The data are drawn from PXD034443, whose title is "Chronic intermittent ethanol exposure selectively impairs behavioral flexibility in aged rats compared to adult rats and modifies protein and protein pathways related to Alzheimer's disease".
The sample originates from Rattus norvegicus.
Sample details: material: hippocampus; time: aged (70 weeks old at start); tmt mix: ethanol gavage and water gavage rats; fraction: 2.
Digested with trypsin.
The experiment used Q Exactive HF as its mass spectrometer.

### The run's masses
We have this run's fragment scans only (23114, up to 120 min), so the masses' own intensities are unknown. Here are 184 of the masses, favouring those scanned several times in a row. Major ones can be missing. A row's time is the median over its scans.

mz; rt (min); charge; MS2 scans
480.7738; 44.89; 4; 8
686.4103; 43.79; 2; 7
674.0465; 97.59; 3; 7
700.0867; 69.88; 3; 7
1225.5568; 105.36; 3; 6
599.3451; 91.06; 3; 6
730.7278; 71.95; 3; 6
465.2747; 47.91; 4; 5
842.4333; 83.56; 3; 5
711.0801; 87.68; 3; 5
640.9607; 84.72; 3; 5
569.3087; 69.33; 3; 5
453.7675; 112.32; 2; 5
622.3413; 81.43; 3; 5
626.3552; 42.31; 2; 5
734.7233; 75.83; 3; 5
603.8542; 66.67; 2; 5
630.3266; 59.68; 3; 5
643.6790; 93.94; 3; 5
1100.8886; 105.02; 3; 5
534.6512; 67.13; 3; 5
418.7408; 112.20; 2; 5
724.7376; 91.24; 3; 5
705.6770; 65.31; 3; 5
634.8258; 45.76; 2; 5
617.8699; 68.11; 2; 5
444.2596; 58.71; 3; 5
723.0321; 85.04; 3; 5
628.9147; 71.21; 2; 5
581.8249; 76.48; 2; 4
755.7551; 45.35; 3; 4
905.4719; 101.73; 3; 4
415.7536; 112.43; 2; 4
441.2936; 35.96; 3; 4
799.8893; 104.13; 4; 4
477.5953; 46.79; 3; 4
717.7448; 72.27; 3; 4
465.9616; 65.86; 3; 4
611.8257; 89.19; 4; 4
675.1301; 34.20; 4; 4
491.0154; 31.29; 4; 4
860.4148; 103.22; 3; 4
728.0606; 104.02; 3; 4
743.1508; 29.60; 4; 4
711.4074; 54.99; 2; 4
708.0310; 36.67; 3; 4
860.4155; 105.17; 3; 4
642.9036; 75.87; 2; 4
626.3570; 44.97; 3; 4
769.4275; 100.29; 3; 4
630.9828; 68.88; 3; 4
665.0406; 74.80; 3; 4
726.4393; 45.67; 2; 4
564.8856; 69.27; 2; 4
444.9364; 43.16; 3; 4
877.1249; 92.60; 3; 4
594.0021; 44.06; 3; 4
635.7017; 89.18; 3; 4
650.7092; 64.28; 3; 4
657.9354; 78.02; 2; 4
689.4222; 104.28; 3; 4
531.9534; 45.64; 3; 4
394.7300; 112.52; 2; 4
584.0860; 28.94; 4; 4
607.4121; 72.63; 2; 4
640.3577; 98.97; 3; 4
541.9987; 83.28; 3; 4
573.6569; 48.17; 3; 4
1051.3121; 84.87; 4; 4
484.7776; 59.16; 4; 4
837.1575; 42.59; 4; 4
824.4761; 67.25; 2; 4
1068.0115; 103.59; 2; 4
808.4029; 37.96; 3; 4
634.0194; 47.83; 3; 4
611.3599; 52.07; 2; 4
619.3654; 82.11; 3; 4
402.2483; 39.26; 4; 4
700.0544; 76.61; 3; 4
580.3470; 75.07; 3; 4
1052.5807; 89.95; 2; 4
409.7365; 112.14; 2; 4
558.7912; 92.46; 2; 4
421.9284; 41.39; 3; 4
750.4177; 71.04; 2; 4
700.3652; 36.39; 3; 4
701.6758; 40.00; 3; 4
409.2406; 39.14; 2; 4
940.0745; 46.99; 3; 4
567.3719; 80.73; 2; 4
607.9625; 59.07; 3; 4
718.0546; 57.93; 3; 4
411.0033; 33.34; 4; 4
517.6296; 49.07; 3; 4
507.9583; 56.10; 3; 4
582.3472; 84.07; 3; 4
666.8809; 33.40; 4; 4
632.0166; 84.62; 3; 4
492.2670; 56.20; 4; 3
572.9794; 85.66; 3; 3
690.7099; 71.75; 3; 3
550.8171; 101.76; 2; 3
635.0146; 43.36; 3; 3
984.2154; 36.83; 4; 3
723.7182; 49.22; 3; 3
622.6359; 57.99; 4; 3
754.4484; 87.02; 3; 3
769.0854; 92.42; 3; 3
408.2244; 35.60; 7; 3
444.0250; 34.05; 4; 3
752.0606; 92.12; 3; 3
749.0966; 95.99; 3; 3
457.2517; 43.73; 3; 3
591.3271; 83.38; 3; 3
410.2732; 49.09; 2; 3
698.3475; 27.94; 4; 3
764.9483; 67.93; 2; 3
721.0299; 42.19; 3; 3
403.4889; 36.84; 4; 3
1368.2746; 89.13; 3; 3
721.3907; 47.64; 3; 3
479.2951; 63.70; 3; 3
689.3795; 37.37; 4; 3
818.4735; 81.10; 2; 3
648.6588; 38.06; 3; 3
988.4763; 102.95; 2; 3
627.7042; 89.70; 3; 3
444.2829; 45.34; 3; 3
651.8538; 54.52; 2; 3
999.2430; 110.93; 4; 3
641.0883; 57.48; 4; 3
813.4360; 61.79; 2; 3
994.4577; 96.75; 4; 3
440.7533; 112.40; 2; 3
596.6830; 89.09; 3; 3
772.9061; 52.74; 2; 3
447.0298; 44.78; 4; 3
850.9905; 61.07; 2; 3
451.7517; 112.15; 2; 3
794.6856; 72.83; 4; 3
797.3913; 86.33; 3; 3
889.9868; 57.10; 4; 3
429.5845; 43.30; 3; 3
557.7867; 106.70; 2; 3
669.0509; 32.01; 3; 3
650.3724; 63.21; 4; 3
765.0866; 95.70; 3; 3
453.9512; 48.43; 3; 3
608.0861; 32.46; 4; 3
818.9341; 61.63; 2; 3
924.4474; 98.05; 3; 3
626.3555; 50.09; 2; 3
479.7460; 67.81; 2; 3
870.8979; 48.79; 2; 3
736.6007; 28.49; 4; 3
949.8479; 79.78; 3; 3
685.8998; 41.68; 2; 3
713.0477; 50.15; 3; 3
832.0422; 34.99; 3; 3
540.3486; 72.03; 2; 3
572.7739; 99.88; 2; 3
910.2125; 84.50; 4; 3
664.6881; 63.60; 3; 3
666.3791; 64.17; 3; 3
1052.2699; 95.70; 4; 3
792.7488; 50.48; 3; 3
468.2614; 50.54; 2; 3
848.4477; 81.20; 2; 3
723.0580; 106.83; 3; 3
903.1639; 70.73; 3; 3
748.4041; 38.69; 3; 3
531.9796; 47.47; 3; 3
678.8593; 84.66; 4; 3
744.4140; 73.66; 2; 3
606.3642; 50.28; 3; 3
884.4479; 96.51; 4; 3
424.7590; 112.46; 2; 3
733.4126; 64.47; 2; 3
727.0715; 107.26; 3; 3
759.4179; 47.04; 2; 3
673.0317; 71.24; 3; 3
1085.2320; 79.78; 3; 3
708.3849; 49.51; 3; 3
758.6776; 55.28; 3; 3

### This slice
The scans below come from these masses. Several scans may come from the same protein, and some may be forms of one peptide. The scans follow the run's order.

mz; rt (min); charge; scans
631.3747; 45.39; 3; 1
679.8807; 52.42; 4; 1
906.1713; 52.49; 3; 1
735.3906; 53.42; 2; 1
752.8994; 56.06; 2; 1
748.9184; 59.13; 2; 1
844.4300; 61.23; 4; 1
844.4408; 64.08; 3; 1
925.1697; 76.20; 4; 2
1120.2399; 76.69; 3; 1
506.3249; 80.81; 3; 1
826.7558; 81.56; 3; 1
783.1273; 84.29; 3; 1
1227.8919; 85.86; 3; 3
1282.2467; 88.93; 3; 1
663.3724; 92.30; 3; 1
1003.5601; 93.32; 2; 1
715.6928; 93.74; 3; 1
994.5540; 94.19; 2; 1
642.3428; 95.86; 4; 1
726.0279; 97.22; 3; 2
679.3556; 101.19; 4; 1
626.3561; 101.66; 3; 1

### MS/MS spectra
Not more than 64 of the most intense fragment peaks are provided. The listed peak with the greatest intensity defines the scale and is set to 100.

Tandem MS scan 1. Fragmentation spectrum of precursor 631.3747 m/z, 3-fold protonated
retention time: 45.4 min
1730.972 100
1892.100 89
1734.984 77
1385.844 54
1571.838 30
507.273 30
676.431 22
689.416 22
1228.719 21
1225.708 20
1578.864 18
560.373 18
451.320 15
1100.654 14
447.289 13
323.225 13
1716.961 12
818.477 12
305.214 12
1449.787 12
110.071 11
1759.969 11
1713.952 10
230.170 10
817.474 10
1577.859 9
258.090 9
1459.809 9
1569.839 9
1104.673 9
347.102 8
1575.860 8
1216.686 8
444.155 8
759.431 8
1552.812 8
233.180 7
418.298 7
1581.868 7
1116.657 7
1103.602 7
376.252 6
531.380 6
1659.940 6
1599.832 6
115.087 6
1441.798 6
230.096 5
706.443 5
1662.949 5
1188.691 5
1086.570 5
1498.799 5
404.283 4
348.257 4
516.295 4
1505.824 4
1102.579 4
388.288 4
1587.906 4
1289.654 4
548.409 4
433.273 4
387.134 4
Annotated peaks: 451.32: y1 +K[+304.2071], 676.43: y3 +PQ, 1116.66: y7, 1385.84: y9 +IR, 507.27: b2 +[+304.2071]-SD, 1103.60: b7, 1216.69: b8 +L, 1441.80: b10 +PQ, 759.43: b4-NH3, 1086.57: b7-NH3, 1188.69: a8, 1892.10: parent, 305.21: tag ion
Possible identities:
1. [+304.2071]-SDIRPTELPQK[+304.2071] (confidence 99%)
Protein: APC regulator of WNT signaling pathway 2 (Apc2, A0ABK0LAD0)

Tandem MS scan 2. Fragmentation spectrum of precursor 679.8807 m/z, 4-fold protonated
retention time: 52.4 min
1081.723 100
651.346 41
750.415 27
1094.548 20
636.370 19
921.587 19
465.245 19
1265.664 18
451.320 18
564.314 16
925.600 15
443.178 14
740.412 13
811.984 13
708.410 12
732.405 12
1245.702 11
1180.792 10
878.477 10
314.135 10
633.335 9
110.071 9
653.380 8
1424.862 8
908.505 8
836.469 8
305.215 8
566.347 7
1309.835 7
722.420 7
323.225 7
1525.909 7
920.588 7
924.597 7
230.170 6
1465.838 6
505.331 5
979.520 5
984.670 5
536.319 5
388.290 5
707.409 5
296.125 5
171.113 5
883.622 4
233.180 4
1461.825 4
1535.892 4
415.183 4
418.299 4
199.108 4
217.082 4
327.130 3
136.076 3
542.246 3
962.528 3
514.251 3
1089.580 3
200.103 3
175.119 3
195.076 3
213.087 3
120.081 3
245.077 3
Annotated peaks: 451.32: y1 +K[+304.2071], 883.62: y2 +K[+304.2071], 984.67: y3 +T, 1081.72: y4 +P, 1180.79: y5 +V, 1309.84: y6 +E, 1424.86: y7 +D, 1525.91: y8 +T, 811.98: y9++ +P, 465.25: b1 +[+304.2071]-C[+57.0215], 564.31: b2 +V, 651.35: b3 +S, 750.42: b4 +V, 878.48: b5 +Q, 979.52: b6 +T, 1094.55: b7 +D, 633.34: b3-H2O, 732.41: b4-H2O, 536.32: a2, 722.42: a4, 171.11: int. PT-CO, 199.11: int. PT, 213.09: int. DP, 217.08: int. TD, 245.08: int. DE, 296.13: int. TDP-H2O, 314.14: int. TDP, 415.18: int. TDPT, 443.18: int. PTDE, 542.25: int. PTDEV, 305.22: tag ion
Possible identities:
1. [+304.2071]-C[+57.0215]VSVQTDPTDEVPTK[+304.2071]K[+304.2071] (confidence 99%)
Protein: Protein SON (Son, F1MAQ7)
Probable co-eluting peptide: [+304.2071]-LSMAQASTEASSDK[+304.2071]/3 at m/z 678.69, with 505.33: b2, 566.35: y2, 636.37: b3, 653.38: y3, 707.41: b4, 740.41: y4

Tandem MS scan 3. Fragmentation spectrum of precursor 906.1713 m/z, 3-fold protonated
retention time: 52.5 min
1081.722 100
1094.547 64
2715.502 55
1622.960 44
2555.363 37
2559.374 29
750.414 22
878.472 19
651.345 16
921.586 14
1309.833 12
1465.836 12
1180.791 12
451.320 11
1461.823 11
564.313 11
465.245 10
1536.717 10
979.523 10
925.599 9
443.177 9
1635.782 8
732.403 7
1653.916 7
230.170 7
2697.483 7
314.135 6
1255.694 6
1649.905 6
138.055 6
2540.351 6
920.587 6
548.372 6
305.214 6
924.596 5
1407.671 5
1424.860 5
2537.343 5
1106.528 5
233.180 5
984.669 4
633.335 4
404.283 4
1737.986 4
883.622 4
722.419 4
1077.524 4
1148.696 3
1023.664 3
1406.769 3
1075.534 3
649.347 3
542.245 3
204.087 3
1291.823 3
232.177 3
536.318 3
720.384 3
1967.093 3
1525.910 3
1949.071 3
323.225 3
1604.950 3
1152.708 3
The same neutral mass as scan 2, at another charge and at about the same time. Shared peaks include scan 2's y1, y2, y3, y4, y5, y6, y7 and y8.
Annotated peaks: 451.32: y1 +K[+304.2071], 883.62: y2 +K[+304.2071], 984.67: y3 +T, 1081.72: y4 +P, 1180.79: y5 +V, 1309.83: y6 +E, 1424.86: y7 +D, 1525.91: y8 +T, 1622.96: y9 +P, 1737.99: y10 +D, 1967.09: y12 +QT, 465.25: b1 +[+304.2071]-C[+57.0215], 564.31: b2 +V, 651.35: b3 +S, 750.41: b4 +V, 878.47: b5 +Q, 979.52: b6 +T, 1094.55: b7 +D, 1407.67: b10 +PTD, 1536.72: b11 +E, 1635.78: b12 +V, 1291.82: y6-H2O, 1604.95: y9-H2O, 1949.07: y12-H2O, 633.34: b3-H2O, 732.40: b4-H2O, 1077.52: b7-NH3, 536.32: a2, 722.42: a4, 314.14: int. TDP, 443.18: int. PTDE, 542.25: int. PTDEV, 305.21: tag ion
Possible identities:
1. [+304.2071]-C[+57.0215]VSVQTDPTDEVPTK[+304.2071]K[+304.2071] (confidence 99%)
Protein: Protein SON (Son, F1MAQ7)
Probable co-eluting peptide: [+304.2071]-SEGAAEEQPEPAPAPEQEAAAPGPAAGGEAPK[+304.2071]/4 at m/z 905.71, with 548.37: y2, 649.35: b4, 720.38: b5, 1106.53: b8, 1255.69: y11

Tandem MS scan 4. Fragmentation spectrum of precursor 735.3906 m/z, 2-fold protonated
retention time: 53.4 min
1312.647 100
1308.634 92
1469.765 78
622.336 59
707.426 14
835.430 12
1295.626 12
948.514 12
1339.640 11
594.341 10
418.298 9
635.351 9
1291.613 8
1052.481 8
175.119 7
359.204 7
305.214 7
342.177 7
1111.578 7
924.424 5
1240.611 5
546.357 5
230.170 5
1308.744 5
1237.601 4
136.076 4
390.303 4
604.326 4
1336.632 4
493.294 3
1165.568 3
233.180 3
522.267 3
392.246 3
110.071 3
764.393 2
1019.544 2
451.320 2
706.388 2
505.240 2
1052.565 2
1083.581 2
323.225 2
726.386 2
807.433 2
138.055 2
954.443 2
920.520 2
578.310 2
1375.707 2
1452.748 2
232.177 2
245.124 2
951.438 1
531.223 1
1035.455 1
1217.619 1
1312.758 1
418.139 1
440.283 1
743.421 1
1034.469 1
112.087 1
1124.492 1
Annotated peaks: 175.12: y1 +R, 359.20: y3 +PS, 522.27: y4 +Y, 635.35: y5 +L, 764.39: y6 +E, 924.42: y7 +C[+57.0215], 1052.48: y8 +Q, 418.30: b1 +[+304.2071]-L, 546.36: b2 +Q, 706.39: b3 +C[+57.0215], 835.43: b4 +E, 948.51: b5 +L, 1111.58: b6 +Y, 245.12: y2-NH3, 342.18: y3-NH3, 505.24: y4-NH3, 1034.47: y8-H2O, 1035.46: y8-NH3, 390.30: a1, 807.43: a4, 920.52: a5, 1083.58: a6, 726.39: parent-H2O++, 1469.77: parent, 112.09: imm. R-NH3, 136.08: imm. Y, 305.21: tag ion
Possible identities:
1. [+304.2071]-LQC[+57.0215]ELYPSR (confidence 99%)
Protein: Disco-interacting protein 2 homolog C (Dip2c, D3ZZB0)

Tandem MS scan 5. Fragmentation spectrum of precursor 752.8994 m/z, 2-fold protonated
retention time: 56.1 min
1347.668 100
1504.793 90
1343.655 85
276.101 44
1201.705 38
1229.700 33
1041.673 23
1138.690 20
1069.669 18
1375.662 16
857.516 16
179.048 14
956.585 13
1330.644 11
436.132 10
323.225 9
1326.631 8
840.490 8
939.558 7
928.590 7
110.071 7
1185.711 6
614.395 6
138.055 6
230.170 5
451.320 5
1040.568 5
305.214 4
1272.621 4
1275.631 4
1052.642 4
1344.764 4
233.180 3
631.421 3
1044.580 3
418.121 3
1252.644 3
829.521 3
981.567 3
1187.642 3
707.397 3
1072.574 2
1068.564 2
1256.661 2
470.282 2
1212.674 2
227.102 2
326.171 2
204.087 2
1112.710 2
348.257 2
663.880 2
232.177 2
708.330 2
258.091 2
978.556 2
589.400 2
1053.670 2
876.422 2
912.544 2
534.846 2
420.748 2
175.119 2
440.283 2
Annotated peaks: 179.05: y1 +C[+57.0215], 276.10: y2 +P, 436.13: y3 +C[+57.0215], 631.42: b3 +[+304.2071]-GLR, 857.52: b5 +PE, 956.59: b6 +V, 1069.67: b7 +I, 1229.70: b8 +C[+57.0215], 663.88: b9++ +P, 258.09: y2-H2O, 418.12: y3-H2O, 614.40: b3-NH3, 840.49: b5-NH3, 420.75: b5-NH3++, 939.56: b6-NH3, 470.28: b6-NH3++, 1052.64: b7-NH3, 1212.67: b8-NH3, 829.52: a5, 928.59: a6, 1041.67: a7, 1201.71: a8, 1504.79: parent, 326.17: int. PEV, 305.21: tag ion
Possible identities:
1. [+304.2071]-GLRPEVIC[+57.0215]PC[+57.0215] (confidence 99%)
Protein: a variant or close relative of Disco-interacting protein 2 homolog C (Dip2c, D3ZZB0)

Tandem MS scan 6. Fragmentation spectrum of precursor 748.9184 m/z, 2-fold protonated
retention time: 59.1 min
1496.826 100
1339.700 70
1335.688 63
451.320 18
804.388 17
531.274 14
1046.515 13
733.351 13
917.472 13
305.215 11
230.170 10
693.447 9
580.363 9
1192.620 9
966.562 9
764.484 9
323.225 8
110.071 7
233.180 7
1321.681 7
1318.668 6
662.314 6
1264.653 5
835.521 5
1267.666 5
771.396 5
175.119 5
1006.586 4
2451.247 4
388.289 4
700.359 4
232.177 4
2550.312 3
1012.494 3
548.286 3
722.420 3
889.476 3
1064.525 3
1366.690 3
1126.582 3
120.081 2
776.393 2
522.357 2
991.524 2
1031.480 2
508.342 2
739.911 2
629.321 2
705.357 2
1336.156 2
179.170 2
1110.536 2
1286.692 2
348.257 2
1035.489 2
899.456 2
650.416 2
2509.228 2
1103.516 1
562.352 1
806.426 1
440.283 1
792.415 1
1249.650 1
Annotated peaks: 451.32: y1 +K[+304.2071], 580.36: y2 +E, 693.45: y3 +L, 764.48: y4 +A, 835.52: y5 +A, 966.56: y6 +M, 531.27: b2 +[+304.2071]-E[-18.0106]D, 662.31: b3 +M, 733.35: b4 +A, 804.39: b5 +A, 917.47: b6 +L, 1046.52: b7 +E, 562.35: y2-H2O, 899.46: b6-H2O, 705.36: a4, 776.39: a5, 889.48: a6, 739.91: parent-H2O++, 1496.83: parent, 305.22: tag ion
Possible identities:
1. [+304.2071]-E[-18.0106]DMAALEK[+304.2071] (confidence 50%)
2. [+304.2071]-ED[-18.0106]MAALEK[+304.2071] (confidence 40%)
Same sequence; the site is what is uncertain.
Protein: Tubulin alpha-1A chain (Tuba1a, P68370) (or a close relative)

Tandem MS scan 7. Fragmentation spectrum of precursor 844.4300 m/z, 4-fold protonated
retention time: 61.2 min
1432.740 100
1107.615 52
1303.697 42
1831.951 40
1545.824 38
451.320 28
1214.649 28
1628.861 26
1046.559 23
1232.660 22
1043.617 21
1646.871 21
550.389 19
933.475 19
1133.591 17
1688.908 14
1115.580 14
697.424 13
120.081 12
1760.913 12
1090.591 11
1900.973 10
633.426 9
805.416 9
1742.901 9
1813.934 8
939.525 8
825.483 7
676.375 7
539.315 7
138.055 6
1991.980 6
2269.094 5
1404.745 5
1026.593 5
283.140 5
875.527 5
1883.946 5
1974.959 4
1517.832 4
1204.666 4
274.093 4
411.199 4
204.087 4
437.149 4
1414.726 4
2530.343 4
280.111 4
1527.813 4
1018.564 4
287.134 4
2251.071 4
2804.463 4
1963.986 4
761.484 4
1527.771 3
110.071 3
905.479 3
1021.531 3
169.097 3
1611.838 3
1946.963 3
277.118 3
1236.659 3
Annotated peaks: 451.32: y1 +K[+304.2071], 550.39: y2 +V, 697.42: y3 +M[+15.9949], 825.48: y4 +Q, 939.53: y5 +N, 1107.62: y7 +PA, 1236.66: y8 +E, 539.32: b2 +[+304.2071]-AY, 676.38: b3 +H, 805.42: b4 +E, 933.48: b5 +Q, 1046.56: b6 +L, 1133.59: b7 +S, 1232.66: b8 +V, 1303.70: b9 +A, 1432.74: b10 +E, 1545.82: b11 +I, 1646.87: b12 +T, 1760.91: b13 +N, 1831.95: b14 +A, 1991.98: b15 +C[+57.0215], 633.43: y3-CH4SO, 761.48: y4-CH4SO, 875.53: y5-CH4SO, 1043.62: y7-CH4SO, 1090.59: y7-NH3, 1115.58: b7-H2O, 1214.65: b8-H2O, 1414.73: b10-H2O, 1527.81: b11-H2O, 1628.86: b12-H2O, 1742.90: b13-H2O, 1813.93: b14-H2O, 1974.96: b15-NH3, 2251.07: b17-NH3, 905.48: a5, 1018.56: a6, 1204.67: a8, 1404.75: a10, 1517.83: a11, 1963.99: a15, 169.10: int. PA, 277.12: int. FE, 283.14: int. PAN, 287.13: int. TNA, 411.20: int. PANQ, 437.15: int. C[+57.0215]FE, 110.07: imm. H, 120.08: imm. F
Possible identities:
1. [+304.2071]-AYHEQLSVAEITNAC[+57.0215]FEPANQM[+15.9949]VK[+304.2071] (confidence 99%)
Protein: Tubulin alpha-1A chain (Tuba1a, P68370) (or a close relative)

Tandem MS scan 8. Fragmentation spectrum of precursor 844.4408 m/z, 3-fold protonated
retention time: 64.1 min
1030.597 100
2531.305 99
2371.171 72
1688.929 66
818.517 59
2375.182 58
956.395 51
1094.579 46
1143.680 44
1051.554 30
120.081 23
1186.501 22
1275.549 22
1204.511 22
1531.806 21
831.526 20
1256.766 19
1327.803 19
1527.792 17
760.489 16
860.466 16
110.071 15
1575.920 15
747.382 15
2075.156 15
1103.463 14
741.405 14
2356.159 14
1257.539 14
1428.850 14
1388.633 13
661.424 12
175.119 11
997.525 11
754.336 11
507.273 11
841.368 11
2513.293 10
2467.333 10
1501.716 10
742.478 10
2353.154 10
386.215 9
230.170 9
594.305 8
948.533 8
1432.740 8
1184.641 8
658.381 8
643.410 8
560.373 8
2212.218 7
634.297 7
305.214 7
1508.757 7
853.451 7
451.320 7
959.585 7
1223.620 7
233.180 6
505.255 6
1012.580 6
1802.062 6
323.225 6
Annotated peaks: 175.12: y1 +R, 386.22: y3 +PN, 818.52: y4 +K[+304.2071], 1030.60: y6 +PD, 1143.68: y7 +L, 1256.77: y8 +I, 1327.80: y9 +A, 1428.85: y10 +T, 1575.92: y11 +F, 507.27: b2 +[+304.2071]-SD, 594.31: b3 +S, 754.34: b4 +C[+57.0215], 841.37: b5 +S, 956.40: b6 +D, 1103.46: b7 +F, 1204.51: b8 +T, 1275.55: b9 +A, 1388.63: b10 +I, 1501.72: b11 +L, 1012.58: y6-H2O, 1186.50: b8-H2O, 1257.54: b9-H2O, 2531.31: parent, 120.08: imm. F, 305.21: tag ion
Possible identities:
1. [+304.2071]-SDSC[+57.0215]SDFTAILPDK[+304.2071]PNR (confidence 99%)
Protein: Regulator of G-protein signaling 8 (Rgs8, P49804)

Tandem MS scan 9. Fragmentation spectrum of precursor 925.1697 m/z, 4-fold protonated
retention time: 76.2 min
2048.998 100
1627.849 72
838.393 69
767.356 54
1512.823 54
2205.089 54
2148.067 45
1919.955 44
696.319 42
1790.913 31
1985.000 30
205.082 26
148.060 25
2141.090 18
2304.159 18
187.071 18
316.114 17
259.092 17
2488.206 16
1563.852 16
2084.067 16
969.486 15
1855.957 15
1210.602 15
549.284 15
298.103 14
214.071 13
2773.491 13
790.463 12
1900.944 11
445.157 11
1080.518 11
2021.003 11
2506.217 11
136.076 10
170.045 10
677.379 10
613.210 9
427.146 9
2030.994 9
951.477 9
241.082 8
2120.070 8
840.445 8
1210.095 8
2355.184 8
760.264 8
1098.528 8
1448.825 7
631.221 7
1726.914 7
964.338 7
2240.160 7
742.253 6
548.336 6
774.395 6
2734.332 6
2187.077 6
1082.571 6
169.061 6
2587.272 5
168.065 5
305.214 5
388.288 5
Annotated peaks: 148.06: y1 +E, 964.34: y9, 549.28: b2 +[+304.2071]-ED, 696.32: b3 +M[+15.9949], 767.36: b4 +A, 838.39: b5 +A, 951.48: b6 +L, 1080.52: b7 +E, 1512.82: b8 +K[+304.2071], 1627.85: b9 +D, 1790.91: b10 +Y, 1919.96: b11 +E, 2049.00: b12 +E, 2148.07: b13 +V, 2205.09: b14 +G, 2304.16: b15 +V, 1210.10: b16++ +D, 2506.22: b17 +S, 2734.33: b19 +VE, 259.09: y2-H2O, 316.11: y3-H2O, 445.16: y4-H2O, 760.26: y7-H2O, 774.40: b5-CH4SO, 1448.83: b8-CH4SO, 1563.85: b9-CH4SO, 1726.91: b10-CH4SO, 1855.96: b11-CH4SO, 1985.00: b12-CH4SO, 2030.99: b12-H2O, 2084.07: b13-CH4SO, 2141.09: b14-CH4SO, 2187.08: b14-H2O, 2240.16: b15-CH4SO, 2355.18: b16-CH4SO, 2488.21: b17-H2O, 2587.27: b18-H2O, 2021.00: a12, 2120.07: a13, 169.06: int. EG-H2O, 187.07: int. EG, 548.34: int. K[+304.2071]D, 677.38: int. EK[+304.2071]D, 790.46: int. LEK[+304.2071]D, 840.45: int. EK[+304.2071]DY, 136.08: imm. Y, 305.21: tag ion, 1210.60: b16++ M+1
Possible identities:
1. [+304.2071]-EDM[+15.9949]AALEK[+304.2071]DYEEVGVDSVEGEGEEEGEE (confidence 98%)
Protein: Tubulin alpha-1A chain (Tuba1a, P68370) (or a close relative)

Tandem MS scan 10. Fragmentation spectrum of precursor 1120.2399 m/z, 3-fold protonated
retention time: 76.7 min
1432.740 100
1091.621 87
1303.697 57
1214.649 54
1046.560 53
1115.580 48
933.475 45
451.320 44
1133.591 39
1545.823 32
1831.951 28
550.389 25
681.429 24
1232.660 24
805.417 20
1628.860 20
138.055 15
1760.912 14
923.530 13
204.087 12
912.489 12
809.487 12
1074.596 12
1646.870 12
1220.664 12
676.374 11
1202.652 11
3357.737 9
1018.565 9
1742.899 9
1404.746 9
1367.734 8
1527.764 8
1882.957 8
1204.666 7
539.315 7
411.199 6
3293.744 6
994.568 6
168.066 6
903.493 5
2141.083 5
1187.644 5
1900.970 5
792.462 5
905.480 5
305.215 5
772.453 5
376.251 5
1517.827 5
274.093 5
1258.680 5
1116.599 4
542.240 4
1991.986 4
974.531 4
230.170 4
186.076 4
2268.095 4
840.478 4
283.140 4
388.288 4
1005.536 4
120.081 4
Relative to scan 7, the neutral mass is about 15.99 Da lighter. Recurring here: scan 7's b10, b11, b12, b13, b14, b15, y1 and y2. Shifted by that mass: scan 7's y3 to 681.43, y4 to 809.49, y5 to 923.53, y7 to 1091.62, y8 to 1220.66.
Annotated peaks: 451.32: y1 +K[+304.2071], 550.39: y2 +V, 681.43: y3 +M, 809.49: y4 +Q, 923.53: y5 +N, 994.57: y6 +A, 1091.62: y7 +P, 1220.66: y8 +E, 1367.73: y9 +F, 1527.76: y10 +C[+57.0215], 376.25: b1 +[+304.2071]-A, 539.32: b2 +Y, 676.37: b3 +H, 805.42: b4 +E, 933.48: b5 +Q, 1046.56: b6 +L, 1133.59: b7 +S, 1232.66: b8 +V, 1303.70: b9 +A, 1432.74: b10 +E, 1545.82: b11 +I, 1646.87: b12 +T, 1760.91: b13 +N, 1831.95: b14 +A, 1991.99: b15 +C[+57.0215], 2268.10: b17 +FE, 792.46: y4-NH3, 1074.60: y7-NH3, 1202.65: y8-H2O, 1115.58: b7-H2O, 1214.65: b8-H2O, 1628.86: b12-H2O, 1742.90: b13-H2O, 905.48: a5, 1018.57: a6, 1204.67: a8, 1404.75: a10, 1517.83: a11, 283.14: int. PAN, 411.20: int. PANQ, 542.24: int. PANQM, 120.08: imm. F, 305.22: tag ion
Possible identities:
1. [+304.2071]-AYHEQLSVAEITNAC[+57.0215]FEPANQMVK[+304.2071] (confidence 99%)
Protein: Tubulin alpha-1A chain (Tuba1a, P68370) (or a close relative)

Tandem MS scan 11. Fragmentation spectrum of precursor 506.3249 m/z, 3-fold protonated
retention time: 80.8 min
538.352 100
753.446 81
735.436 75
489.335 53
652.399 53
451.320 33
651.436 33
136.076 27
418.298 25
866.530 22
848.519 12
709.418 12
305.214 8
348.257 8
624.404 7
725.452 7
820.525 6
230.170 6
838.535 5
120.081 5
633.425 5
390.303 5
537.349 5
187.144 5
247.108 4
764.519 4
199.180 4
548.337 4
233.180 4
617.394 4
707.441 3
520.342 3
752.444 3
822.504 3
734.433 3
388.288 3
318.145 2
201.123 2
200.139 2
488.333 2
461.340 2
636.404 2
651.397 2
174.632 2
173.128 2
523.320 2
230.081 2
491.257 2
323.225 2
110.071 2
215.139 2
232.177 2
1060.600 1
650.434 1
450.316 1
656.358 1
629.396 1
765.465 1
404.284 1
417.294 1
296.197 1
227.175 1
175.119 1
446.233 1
Annotated peaks: 451.32: y1 +K[+304.2071], 538.35: y2 +S, 651.44: y3 +L, 764.52: y4 +L, 418.30: b1 +[+304.2071]-L, 489.34: b2 +A, 652.40: b3 +Y, 753.45: b4 +T, 866.53: b5 +L, 520.34: y2-H2O, 633.43: y3-H2O, 735.44: b4-H2O, 848.52: b5-H2O, 390.30: a1, 461.34: a2, 624.40: a3, 725.45: a4, 838.54: a5, 173.13: int. LS-CO, 187.14: int. TL-CO, 199.18: int. LL-CO, 201.12: int. LS, 215.14: int. TL, 227.18: int. LL, 136.08: imm. Y, 305.21: tag ion
Possible identities:
1. [+304.2071]-LAYTLLSK[+304.2071] (confidence 99%)
Protein: a variant or close relative of Disco-interacting protein 2 homolog C (Dip2c, D3ZZB0)

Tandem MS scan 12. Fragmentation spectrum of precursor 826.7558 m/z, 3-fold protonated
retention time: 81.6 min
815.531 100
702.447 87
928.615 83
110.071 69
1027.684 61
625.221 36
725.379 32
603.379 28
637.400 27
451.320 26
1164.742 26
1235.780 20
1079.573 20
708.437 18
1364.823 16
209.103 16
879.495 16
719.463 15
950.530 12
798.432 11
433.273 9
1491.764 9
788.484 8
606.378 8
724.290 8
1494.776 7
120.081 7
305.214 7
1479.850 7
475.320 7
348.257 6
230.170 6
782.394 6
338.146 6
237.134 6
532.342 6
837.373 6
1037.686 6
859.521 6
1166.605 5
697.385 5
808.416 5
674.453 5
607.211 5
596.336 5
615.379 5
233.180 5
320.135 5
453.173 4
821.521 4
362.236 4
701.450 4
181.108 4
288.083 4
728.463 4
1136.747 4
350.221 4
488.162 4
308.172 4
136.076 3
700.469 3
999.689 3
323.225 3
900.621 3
Annotated peaks: 451.32: y1 +K[+304.2071], 637.40: y2 +W, 708.44: y3 +A, 821.52: y4 +L, 606.38: b3 +[+304.2071]-TIS, 719.46: b4 +L, 879.50: b5 +C[+57.0215], 950.53: b6 +A, 1079.57: b7 +E, 1166.61: b8 +S, 701.45: b4-H2O, 305.21: tag ion
Possible identities:
1. [+304.2071]-TISLC[+57.0215]AESTDDC[+57.0215]LAWK[+304.2071] (confidence 99%)
Protein: Pleckstrin homology domain containing B2 (Plekhb2, A0A8I6AN59)

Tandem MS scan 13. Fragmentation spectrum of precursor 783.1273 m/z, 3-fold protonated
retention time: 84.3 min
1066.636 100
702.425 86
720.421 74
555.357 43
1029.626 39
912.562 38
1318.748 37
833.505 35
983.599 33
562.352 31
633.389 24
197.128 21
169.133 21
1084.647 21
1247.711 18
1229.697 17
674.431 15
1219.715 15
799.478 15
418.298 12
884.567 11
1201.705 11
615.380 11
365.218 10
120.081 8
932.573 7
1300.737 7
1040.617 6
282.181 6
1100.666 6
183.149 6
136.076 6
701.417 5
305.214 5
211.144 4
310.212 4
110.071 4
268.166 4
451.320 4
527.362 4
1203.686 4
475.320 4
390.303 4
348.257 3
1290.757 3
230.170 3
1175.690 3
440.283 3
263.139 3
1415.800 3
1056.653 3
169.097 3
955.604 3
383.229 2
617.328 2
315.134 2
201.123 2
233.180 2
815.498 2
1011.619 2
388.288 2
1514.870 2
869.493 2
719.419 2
Annotated peaks: 451.32: y1 +K[+304.2071], 562.35: y2 +E[-18.0106], 633.39: y3 +A, 720.42: y4 +S, 833.51: y5 +I, 932.57: y6 +V, 1029.63: y7 +P, 1100.67: y8 +A, 418.30: b1 +[+304.2071]-I, 555.36: b2 +H, 702.43: b3 +F, 799.48: b4 +P, 912.56: b5 +L, 983.60: b6 +A, 1084.65: b7 +T, 1247.71: b8 +Y, 1318.75: b9 +A, 1415.80: b10 +P, 1514.87: b11 +V, 615.38: y3-H2O, 815.50: y5-H2O, 1011.62: y7-H2O, 1066.64: b7-H2O, 1229.70: b8-H2O, 1300.74: b9-H2O, 390.30: a1, 527.36: a2, 674.43: a3, 884.57: a5, 955.60: a6, 1056.65: a7, 1219.72: a8, 1290.76: a9, 169.10: int. AP, 169.13: int. PV-CO, 183.15: int. PL-CO, 197.13: int. PV, 201.12: int. IS, 211.14: int. PL, 268.17: int. APV, 282.18: int. PLA, 310.21: int. PVI, 383.23: int. PLAT, 617.33: int. PLATYA, 110.07: imm. H, 120.08: imm. F, 136.08: imm. Y, 305.21: tag ion
Possible identities:
1. [+304.2071]-IHFPLATYAPVISAE[-18.0106]K[+304.2071] (confidence 90%)
Protein: Tubulin alpha-1A chain (Tuba1a, P68370) (or a close relative)

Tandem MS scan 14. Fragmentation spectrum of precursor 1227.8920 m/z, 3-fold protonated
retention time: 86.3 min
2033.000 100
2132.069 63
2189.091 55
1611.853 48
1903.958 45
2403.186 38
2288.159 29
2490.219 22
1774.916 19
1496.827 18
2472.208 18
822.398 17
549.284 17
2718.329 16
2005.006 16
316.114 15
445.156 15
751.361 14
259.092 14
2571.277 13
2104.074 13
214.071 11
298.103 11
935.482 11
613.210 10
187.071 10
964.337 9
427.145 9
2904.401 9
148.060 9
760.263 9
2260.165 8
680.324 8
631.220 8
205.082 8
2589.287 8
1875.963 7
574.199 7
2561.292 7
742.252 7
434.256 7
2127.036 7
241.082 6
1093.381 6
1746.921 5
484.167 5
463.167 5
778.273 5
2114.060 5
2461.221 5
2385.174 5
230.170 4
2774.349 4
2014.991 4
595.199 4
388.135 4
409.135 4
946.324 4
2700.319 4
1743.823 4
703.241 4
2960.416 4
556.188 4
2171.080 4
Relative to scan 9, the neutral mass is about 16.00 Da lighter. Shared peaks include that scan's b2, y1 and y9. Moved by the same mass: scan 9's b3 to 680.32, b4 to 751.36, b5 to 822.40, b6 to 935.48, b8 to 1496.83.
Annotated peaks: 148.06: y1 +E, 463.17: y4 +EGE, 778.27: y7 +GEE, 964.34: y9 +GE, 1093.38: y10 +E, 434.26: b1 +[+304.2071]-E, 549.28: b2 +D, 680.32: b3 +M, 751.36: b4 +A, 822.40: b5 +A, 935.48: b6 +L, 1496.83: b8 +EK[+304.2071], 1611.85: b9 +D, 1774.92: b10 +Y, 1903.96: b11 +E, 2033.00: b12 +E, 2132.07: b13 +V, 2189.09: b14 +G, 2288.16: b15 +V, 2403.19: b16 +D, 2490.22: b17 +S, 2589.29: b18 +V, 2718.33: b19 +E, 2904.40: b21 +GE, 259.09: y2-H2O, 316.11: y3-H2O, 445.16: y4-H2O, 574.20: y5-H2O, 703.24: y6-H2O, 760.26: y7-H2O, 946.32: y9-H2O, 2014.99: b12-H2O, 2114.06: b13-H2O, 2171.08: b14-H2O, 2385.17: b16-H2O, 2472.21: b17-H2O, 2571.28: b18-H2O, 2700.32: b19-H2O, 1746.92: a10, 1875.96: a11, 2005.01: a12, 2104.07: a13, 2260.17: a15, 2561.29: a18, 187.07: int. EG, 388.14: int. EEE
Possible identities:
1. [+304.2071]-EDMAALEK[+304.2071]DYEEVGVDSVEGEGEEEGEE (confidence 99%)
Protein: Tubulin alpha-1A chain (Tuba1a, P68370) (or a close relative)

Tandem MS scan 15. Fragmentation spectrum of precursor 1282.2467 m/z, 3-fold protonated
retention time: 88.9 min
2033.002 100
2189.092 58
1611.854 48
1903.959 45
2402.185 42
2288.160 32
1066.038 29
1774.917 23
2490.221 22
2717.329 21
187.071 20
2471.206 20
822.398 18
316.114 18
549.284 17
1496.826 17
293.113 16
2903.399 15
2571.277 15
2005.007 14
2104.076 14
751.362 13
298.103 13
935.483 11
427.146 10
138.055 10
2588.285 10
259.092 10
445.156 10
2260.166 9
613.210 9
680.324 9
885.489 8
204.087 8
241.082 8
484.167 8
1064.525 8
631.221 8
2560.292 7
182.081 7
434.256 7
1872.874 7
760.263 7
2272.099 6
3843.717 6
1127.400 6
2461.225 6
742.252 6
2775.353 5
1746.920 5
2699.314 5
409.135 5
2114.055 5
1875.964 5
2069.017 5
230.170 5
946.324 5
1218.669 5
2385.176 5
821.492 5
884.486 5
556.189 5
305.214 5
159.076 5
Against scan 14, the neutral mass is about 163.06 Da heavier. Recurring here: scan 14's b8, b9, b10, b11, b12, b14, b15 and b17. Shifted by that mass: that scan's y9 to 1127.40 (y10 here).
Annotated peaks: 182.08: y1 +Y, 1127.40: y10, 434.26: b1 +[+304.2071]-E, 549.28: b2 +D, 680.32: b3 +M, 751.36: b4 +A, 822.40: b5 +A, 935.48: b6 +L, 1064.53: b7 +E, 1496.83: b8 +K[+304.2071], 1611.85: b9 +D, 1774.92: b10 +Y, 1903.96: b11 +E, 2033.00: b12 +E, 2189.09: b14 +VG, 2288.16: b15 +V, 2490.22: b17 +DS, 2775.35: b20 +VEG, 293.11: y2-H2O, 2114.06: b13-H2O, 2385.18: b16-H2O, 2571.28: b18-H2O, 1746.92: a10, 1875.96: a11, 2005.01: a12, 2260.17: a15, 159.08: int. EG-CO, 187.07: int. EG, 241.08: int. EE-H2O, 259.09: int. EE, 298.10: int. EGE-H2O, 316.11: int. EGE, 445.16: int. EGEE, 305.21: tag ion
Possible identities:
1. [+304.2071]-EDMAALEK[+304.2071]DYEEVGVDSVEGEGEEEGEEY (confidence 99%)
Protein: Tubulin alpha-1A chain (Tuba1a, P68370) (or a close relative)

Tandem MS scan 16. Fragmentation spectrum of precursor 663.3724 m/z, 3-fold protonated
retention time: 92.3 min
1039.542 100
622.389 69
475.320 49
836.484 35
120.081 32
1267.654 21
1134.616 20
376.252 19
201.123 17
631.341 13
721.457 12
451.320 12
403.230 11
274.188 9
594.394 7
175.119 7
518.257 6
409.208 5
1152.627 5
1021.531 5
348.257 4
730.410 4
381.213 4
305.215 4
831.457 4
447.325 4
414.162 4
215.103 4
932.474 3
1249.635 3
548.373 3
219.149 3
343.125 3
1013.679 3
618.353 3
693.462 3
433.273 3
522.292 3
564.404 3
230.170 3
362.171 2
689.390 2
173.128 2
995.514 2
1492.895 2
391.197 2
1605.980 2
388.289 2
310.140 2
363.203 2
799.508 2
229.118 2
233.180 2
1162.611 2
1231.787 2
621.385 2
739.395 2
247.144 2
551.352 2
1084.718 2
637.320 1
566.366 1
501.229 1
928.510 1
Annotated peaks: 175.12: y1 +R, 274.19: y2 +V, 403.23: y3 +E, 518.26: y4 +D, 631.34: y5 +I, 730.41: y6 +V, 831.46: y7 +T, 928.51: y8 +P, 1039.54: y9 +E[-18.0106], 1152.63: y10 +L, 1267.65: y11 +D, 376.25: b1 +[+304.2071]-A, 475.32: b2 +V, 622.39: b3 +F, 721.46: b4 +V, 836.48: b5 +D, 501.23: y4-NH3, 1021.53: y9-H2O, 1134.62: y10-H2O, 1249.64: y11-H2O, 348.26: a1, 447.33: a2, 594.39: a3, 693.46: a4, 173.13: int. TV-CO, 201.12: int. TV, 215.10: int. VD, 219.15: int. VF-CO, 229.12: int. DL, 247.14: int. VF, 310.14: int. E[-18.0106]PT, 362.17: int. FVD, 409.21: int. E[-18.0106]PTV, 120.08: imm. F, 305.22: tag ion
Possible identities:
1. [+304.2071]-AVFVDLE[-18.0106]PTVIDEVR (confidence 90%)
Protein: Tubulin alpha-1A chain (Tuba1a, P68370) (or a close relative)

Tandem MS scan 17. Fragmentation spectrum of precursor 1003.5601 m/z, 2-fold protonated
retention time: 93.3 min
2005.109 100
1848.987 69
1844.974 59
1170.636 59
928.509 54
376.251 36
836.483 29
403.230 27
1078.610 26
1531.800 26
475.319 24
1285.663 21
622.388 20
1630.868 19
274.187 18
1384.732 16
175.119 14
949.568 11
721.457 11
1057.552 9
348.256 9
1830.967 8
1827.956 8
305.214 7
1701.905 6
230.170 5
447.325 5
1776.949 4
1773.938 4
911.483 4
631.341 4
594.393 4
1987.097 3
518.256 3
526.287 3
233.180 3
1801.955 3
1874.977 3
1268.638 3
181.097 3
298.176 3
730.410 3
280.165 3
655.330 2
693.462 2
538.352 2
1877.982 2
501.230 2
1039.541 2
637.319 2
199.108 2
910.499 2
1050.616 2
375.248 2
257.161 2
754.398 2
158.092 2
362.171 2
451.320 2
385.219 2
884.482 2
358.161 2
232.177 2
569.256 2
Against scan 16, this peptide measures about 18.01 Da heavier. The peaks in common include that scan's b5, y1, y2, y3, y4, y5, y6 and y8. Shifted by that mass: scan 16's y9 to 1057.55, y10 to 1170.64, y11 to 1285.66.
Annotated peaks: 175.12: y1 +R, 274.19: y2 +V, 403.23: y3 +E, 518.26: y4 +D, 631.34: y5 +I, 730.41: y6 +V, 928.51: y8 +PT, 1057.55: y9 +E, 1170.64: y10 +L, 1285.66: y11 +D, 1384.73: y12 +V, 1531.80: y13 +F, 1630.87: y14 +V, 376.25: b1 +[+304.2071]-A, 475.32: b2 +V, 622.39: b3 +F, 721.46: b4 +V, 836.48: b5 +D, 949.57: b6 +L, 1078.61: b7 +E, 158.09: y1-NH3, 257.16: y2-NH3, 385.22: y3-H2O, 501.23: y4-NH3, 910.50: y8-H2O, 911.48: y8-NH3, 1039.54: y9-H2O, 1268.64: y11-NH3, 348.26: a1, 447.33: a2, 594.39: a3, 693.46: a4, 1050.62: a7, 181.10: int. PT-H2O, 199.11: int. PT, 280.17: int. PTV-H2O, 298.18: int. PTV, 358.16: int. DLE, 362.17: int. FVD, 526.29: int. PTVID, 655.33: int. PTVIDE, 305.21: tag ion
Possible identities:
1. [+304.2071]-AVFVDLEPTVIDEVR (confidence 99%)
Protein: Tubulin alpha-1A chain (Tuba1a, P68370) (or a close relative)

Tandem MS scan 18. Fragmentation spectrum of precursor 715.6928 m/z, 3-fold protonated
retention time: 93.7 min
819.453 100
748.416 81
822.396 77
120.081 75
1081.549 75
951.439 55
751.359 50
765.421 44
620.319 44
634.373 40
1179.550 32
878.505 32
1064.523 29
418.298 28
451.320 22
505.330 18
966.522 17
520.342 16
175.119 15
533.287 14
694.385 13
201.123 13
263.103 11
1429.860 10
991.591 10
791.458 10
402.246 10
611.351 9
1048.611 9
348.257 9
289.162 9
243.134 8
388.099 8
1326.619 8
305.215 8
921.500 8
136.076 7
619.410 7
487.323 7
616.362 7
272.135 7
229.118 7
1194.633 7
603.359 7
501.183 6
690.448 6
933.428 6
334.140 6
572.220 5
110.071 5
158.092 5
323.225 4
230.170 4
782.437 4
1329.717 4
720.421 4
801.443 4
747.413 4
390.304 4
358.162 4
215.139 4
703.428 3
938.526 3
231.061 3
Annotated peaks: 175.12: y1 +R, 289.16: y2 +N, 402.25: y3 +L, 533.29: y4 +M, 620.32: y5 +S, 751.36: y6 +M, 822.40: y7 +A, 951.44: y8 +E, 1064.52: y9 +L, 1179.55: y10 +D, 1326.62: y11 +F, 418.30: b1 +[+304.2071]-L, 505.33: b2 +S, 634.37: b3 +E, 748.42: b4 +N, 819.45: b5 +A, 966.52: b6 +F, 1081.55: b7 +D, 1194.63: b8 +L, 158.09: y1-NH3, 272.14: y2-NH3, 933.43: y8-H2O, 487.32: b2-H2O, 616.36: b3-H2O, 801.44: b5-H2O, 390.30: a1, 720.42: a4, 791.46: a5, 938.53: a6, 201.12: int. DL-CO, 215.14: int. LE-CO, 229.12: int. DL, 243.13: int. LE, 263.10: int. FD, 334.14: int. AFD, 358.16: int. DLE, 120.08: imm. F, 305.22: tag ion
Possible identities:
1. [+304.2071]-LSENAFDLEAMSMLNR (confidence 99%)
Protein: Protein SON (Son, F1MAQ7)

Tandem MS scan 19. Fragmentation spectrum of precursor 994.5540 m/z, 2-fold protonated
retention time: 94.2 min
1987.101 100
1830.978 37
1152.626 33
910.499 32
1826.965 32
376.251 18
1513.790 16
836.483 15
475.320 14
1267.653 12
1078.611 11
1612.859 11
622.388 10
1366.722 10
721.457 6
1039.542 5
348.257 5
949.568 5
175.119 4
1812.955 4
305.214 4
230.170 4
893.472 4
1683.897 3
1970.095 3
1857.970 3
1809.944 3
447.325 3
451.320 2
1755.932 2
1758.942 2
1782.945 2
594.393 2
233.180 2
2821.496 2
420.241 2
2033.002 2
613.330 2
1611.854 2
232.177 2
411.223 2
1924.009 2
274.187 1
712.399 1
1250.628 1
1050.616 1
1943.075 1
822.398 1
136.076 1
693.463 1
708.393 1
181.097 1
Annotated peaks: 175.12: y1 +R, 274.19: y2 +V, 613.33: y5 +IDE[-18.0106], 712.40: y6 +V, 910.50: y8 +PT, 1039.54: y9 +E, 1152.63: y10 +L, 1267.65: y11 +D, 1366.72: y12 +V, 1513.79: y13 +F, 1612.86: y14 +V, 376.25: b1 +[+304.2071]-A, 475.32: b2 +V, 622.39: b3 +F, 721.46: b4 +V, 836.48: b5 +D, 949.57: b6 +L, 1078.61: b7 +E, 893.47: y8-NH3, 1250.63: y11-NH3, 348.26: a1, 447.33: a2, 594.39: a3, 693.46: a4, 1050.62: a7, 305.21: tag ion
Possible identities:
1. [+304.2071]-AVFVDLEPTVIDE[-18.0106]VR (confidence 45%)
2. [+304.2071]-AVFVDLEPTVID[-18.0106]EVR (confidence 45%)
Same sequence; the site is what is uncertain.
Protein: Tubulin alpha-1A chain (Tuba1a, P68370) (or a close relative)

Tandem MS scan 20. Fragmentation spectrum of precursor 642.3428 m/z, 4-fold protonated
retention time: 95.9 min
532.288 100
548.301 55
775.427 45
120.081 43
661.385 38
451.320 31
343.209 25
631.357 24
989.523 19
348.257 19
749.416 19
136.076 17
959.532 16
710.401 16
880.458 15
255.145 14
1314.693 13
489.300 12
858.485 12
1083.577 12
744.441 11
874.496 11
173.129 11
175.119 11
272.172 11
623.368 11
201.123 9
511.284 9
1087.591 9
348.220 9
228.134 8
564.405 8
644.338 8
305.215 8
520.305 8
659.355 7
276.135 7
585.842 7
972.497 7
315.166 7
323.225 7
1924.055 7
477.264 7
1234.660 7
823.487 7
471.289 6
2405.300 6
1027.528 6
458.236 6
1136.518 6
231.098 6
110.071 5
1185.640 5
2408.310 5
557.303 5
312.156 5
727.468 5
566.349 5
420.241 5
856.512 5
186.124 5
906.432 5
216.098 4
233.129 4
Annotated peaks: 175.12: y1 +R, 272.17: y2 +P, 532.29: y4 +PY, 631.36: y5 +V, 744.44: y6 +L, 858.49: y7 +N, 959.53: y8 +T, 1087.59: y9 +Q, 1234.66: y10 +F, 420.24: b1 +[+304.2071]-D, 477.26: b2 +G, 548.30: b3 +A, 661.39: b4 +L, 775.43: b5 +N, 874.50: b6 +V, 989.52: b7 +D, 255.15: y2-NH3, 972.50: b7-NH3, 1185.64: b9-H2O, 1314.69: b10-H2O, 520.31: a3, 216.10: int. TN, 228.13: int. LN, 231.10: int. TE, 276.14: int. FQ, 120.08: imm. F, 136.08: imm. Y, 305.22: tag ion
Possible identities:
1. [+304.2071]-DGALNVDLTEFQTNLVPYPR (confidence 99%)
Protein: Tubulin alpha-1A chain (Tuba1a, P68370) (or a close relative)

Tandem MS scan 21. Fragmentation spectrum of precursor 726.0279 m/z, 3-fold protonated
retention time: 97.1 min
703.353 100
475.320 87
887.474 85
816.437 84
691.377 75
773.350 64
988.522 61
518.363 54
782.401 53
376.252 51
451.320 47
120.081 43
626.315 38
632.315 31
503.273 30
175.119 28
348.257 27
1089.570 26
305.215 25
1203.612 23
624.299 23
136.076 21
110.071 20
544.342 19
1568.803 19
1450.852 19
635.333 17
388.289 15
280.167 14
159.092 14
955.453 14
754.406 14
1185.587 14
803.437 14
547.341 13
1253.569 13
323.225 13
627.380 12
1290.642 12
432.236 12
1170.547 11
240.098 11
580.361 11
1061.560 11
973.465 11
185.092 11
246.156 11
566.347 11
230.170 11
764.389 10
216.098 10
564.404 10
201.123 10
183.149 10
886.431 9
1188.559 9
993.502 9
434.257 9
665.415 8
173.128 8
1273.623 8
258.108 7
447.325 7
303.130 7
Annotated peaks: 175.12: y1 +R, 246.16: y2 +A, 432.24: y3 +W, 503.27: y4 +A, 632.32: y5 +E, 703.35: y6 +A, 816.44: y7 +I, 887.47: y8 +A, 988.52: y9 +T, 1089.57: y10 +T, 1203.61: y11 +N, 1290.64: y12 +S, 376.25: b1 +[+304.2071]-A, 475.32: b2 +V, 626.32: b3 +C[+47.9847], 773.35: b4 +M[+15.9949], 886.43: b5 +L, 973.47: b6 +S, 1188.56: b8 +NT, 1273.62: y12-NH3, 955.45: b6-H2O, 1170.55: b8-H2O, 348.26: a1, 447.33: a2, 173.13: int. LS-CO, 201.12: int. LS, 216.10: int. NT, 303.13: int. SNT, 159.09: imm. W, 305.22: tag ion
Possible identities:
1. [+304.2071]-AVC[+47.9847]M[+15.9949]LSNTTAIAEAWAR (confidence 90%)
Protein: Tubulin alpha-1A chain (Tuba1a, P68370) (or a close relative)

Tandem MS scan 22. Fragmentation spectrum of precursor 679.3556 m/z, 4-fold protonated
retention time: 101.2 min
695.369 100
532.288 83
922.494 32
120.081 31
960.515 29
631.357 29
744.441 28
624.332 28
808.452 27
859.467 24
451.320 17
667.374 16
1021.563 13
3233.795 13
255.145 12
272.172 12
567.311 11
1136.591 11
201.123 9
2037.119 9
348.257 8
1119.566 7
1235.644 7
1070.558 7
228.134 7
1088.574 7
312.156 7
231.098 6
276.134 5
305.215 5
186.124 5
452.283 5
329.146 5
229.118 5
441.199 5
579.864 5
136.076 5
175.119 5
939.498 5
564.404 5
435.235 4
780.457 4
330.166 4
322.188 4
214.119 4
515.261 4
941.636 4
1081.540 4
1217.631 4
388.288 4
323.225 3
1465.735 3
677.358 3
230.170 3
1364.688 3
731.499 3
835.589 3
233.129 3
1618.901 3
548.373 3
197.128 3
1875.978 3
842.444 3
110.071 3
Compared with scan 20, this peptide measures about 148.05 Da heavier. Shared peaks include that scan's y1, y2, y4, y5 and y6. Shifted by that mass: that scan's y9 to 1235.64 (y10 here).
Annotated peaks: 175.12: y1 +R, 272.17: y2 +P, 435.24: y3 +Y, 532.29: y4 +P, 631.36: y5 +V, 744.44: y6 +L, 859.47: y7 +N[+0.9840], 960.52: y8 +T, 1088.57: y9 +Q, 1235.64: y10 +F, 1364.69: y11 +E, 1465.74: y12 +T, 452.28: b1 +[+304.2071]-F, 567.31: b2 +D, 624.33: b3 +G, 695.37: b4 +A, 808.45: b5 +L, 922.49: b6 +N, 1021.56: b7 +V, 1136.59: b8 +D, 255.15: y2-NH3, 515.26: y4-NH3, 842.44: y7-NH3, 1070.56: y9-H2O, 1217.63: y10-H2O, 677.36: b4-H2O, 1119.57: b8-NH3, 667.37: a4, 780.46: a5, 186.12: int. NV-CO, 197.13: int. VP, 201.12: int. DL-CO, 214.12: int. NV, 228.13: int. LN, 229.12: int. DL, 231.10: int. TE, 276.13: int. FQ, 312.16: int. DLT-H2O, 329.15: int. NVD, 330.17: int. DLT, 120.08: imm. F, 136.08: imm. Y, 305.22: tag ion
Possible identities:
1. [+304.2071]-FDGALNVDLTEFQTN[+0.9840]LVPYPR (confidence 99%)
Protein: Tubulin alpha-1A chain (Tuba1a, P68370) (or a close relative)

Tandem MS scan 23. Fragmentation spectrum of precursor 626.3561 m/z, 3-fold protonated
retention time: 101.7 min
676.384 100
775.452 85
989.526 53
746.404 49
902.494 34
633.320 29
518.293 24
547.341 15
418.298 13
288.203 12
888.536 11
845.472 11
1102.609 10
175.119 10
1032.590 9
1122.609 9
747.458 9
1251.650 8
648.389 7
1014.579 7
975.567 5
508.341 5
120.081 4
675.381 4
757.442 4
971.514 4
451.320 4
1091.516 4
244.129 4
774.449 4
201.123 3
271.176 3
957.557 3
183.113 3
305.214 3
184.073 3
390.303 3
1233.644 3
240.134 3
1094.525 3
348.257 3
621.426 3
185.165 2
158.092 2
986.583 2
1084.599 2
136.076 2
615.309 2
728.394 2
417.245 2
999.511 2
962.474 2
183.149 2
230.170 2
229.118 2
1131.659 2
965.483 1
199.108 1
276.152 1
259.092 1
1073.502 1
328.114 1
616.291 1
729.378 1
Annotated peaks: 175.12: y1 +R, 288.20: y2 +L, 417.25: y3 +E, 518.29: y4 +T, 633.32: y5 +D, 746.40: y6 +L, 845.47: y7 +V, 902.49: y8 +G, 989.53: y9 +S, 1102.61: y10 +L, 418.30: b1 +[+304.2071]-I, 547.34: b2 +E, 676.38: b3 +E, 775.45: b4 +V, 888.54: b5 +L, 975.57: b6 +S, 1032.59: b7 +G, 1131.66: b8 +V, 158.09: y1-NH3, 271.18: y2-NH3, 615.31: y5-H2O, 616.29: y5-NH3, 728.39: y6-H2O, 729.38: y6-NH3, 971.51: y9-H2O, 1084.60: y10-H2O, 757.44: b4-H2O, 957.56: b6-H2O, 1014.58: b7-H2O, 390.30: a1, 648.39: a3, 747.46: a4, 183.11: int. LS-H2O, 201.12: int. LS, 229.12: int. EV, 244.13: int. SGV, 259.09: int. EE, 305.21: tag ion
Possible identities:
1. [+304.2071]-IEEVLSGVLDTELR (confidence 99%)
Protein: Protein SON (Son, F1MAQ7)

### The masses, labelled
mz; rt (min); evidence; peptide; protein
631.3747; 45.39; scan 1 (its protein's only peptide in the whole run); [+304.2071]-SDIRPTELPQK[+304.2071]; Apc2 (rests on one peptide)
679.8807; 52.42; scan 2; [+304.2071]-C[+57.0215]VSVQTDPTDEVPTK[+304.2071]K[+304.2071]; Son
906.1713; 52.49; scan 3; [+304.2071]-C[+57.0215]VSVQTDPTDEVPTK[+304.2071]K[+304.2071]; Son
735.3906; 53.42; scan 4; [+304.2071]-LQC[+57.0215]ELYPSR; Dip2c
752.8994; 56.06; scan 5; [+304.2071]-GLRPEVIC[+57.0215]PC[+57.0215]; a variant or close relative of Dip2c
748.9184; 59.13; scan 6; [+304.2071]-E[-18.0106]DMAALEK[+304.2071] (site uncertain); Tuba1a (or a close relative)
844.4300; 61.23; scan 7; [+304.2071]-AYHEQLSVAEITNAC[+57.0215]FEPANQM[+15.9949]VK[+304.2071]; Tuba1a (or a close relative)
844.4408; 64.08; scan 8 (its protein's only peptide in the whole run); [+304.2071]-SDSC[+57.0215]SDFTAILPDK[+304.2071]PNR; Rgs8 (rests on one peptide)
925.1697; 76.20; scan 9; [+304.2071]-EDM[+15.9949]AALEK[+304.2071]DYEEVGVDSVEGEGEEEGEE; Tuba1a (or a close relative)
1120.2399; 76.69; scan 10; [+304.2071]-AYHEQLSVAEITNAC[+57.0215]FEPANQMVK[+304.2071]; Tuba1a (or a close relative)
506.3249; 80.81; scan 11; [+304.2071]-LAYTLLSK[+304.2071]; a variant or close relative of Dip2c
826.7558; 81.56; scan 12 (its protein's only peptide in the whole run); [+304.2071]-TISLC[+57.0215]AESTDDC[+57.0215]LAWK[+304.2071]; Plekhb2 (rests on one peptide)
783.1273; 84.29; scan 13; [+304.2071]-IHFPLATYAPVISAE[-18.0106]K[+304.2071]; Tuba1a (or a close relative)
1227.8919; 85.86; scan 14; [+304.2071]-EDMAALEK[+304.2071]DYEEVGVDSVEGEGEEEGEE; Tuba1a (or a close relative)
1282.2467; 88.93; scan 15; [+304.2071]-EDMAALEK[+304.2071]DYEEVGVDSVEGEGEEEGEEY; Tuba1a (or a close relative)
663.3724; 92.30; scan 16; [+304.2071]-AVFVDLE[-18.0106]PTVIDEVR; Tuba1a (or a close relative)
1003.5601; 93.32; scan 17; [+304.2071]-AVFVDLEPTVIDEVR; Tuba1a (or a close relative)
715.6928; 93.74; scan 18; [+304.2071]-LSENAFDLEAMSMLNR; Son
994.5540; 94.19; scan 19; [+304.2071]-AVFVDLEPTVIDE[-18.0106]VR (site uncertain); Tuba1a (or a close relative)
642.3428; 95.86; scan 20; [+304.2071]-DGALNVDLTEFQTNLVPYPR; Tuba1a (or a close relative)
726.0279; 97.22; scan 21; [+304.2071]-AVC[+47.9847]M[+15.9949]LSNTTAIAEAWAR; Tuba1a (or a close relative)
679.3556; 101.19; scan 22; [+304.2071]-FDGALNVDLTEFQTN[+0.9840]LVPYPR; Tuba1a (or a close relative)
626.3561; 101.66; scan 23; [+304.2071]-IEEVLSGVLDTELR; Son

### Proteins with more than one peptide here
- Scans 2, 3, 18 and 23: 3 peptides of Protein SON (Son, F1MAQ7). These scans cover residues 65-78, 92-107 and 2257-2272 of its 2446 residues.
- Scans 4, 5 and 11: 3 peptides of Disco-interacting protein 2 homolog C (Dip2c, D3ZZB0) or of its close relatives.
- Scans 6, 7, 9, 10, 13, 14, 15, 16, 17, 19, 20, 21 and 22: 9 peptides of Tubulin alpha-1A chain (Tuba1a, P68370). These scans cover residues 65-79, 244-304, 374-390 and 423-451 of its 451 residues. Each could also come from a close relative.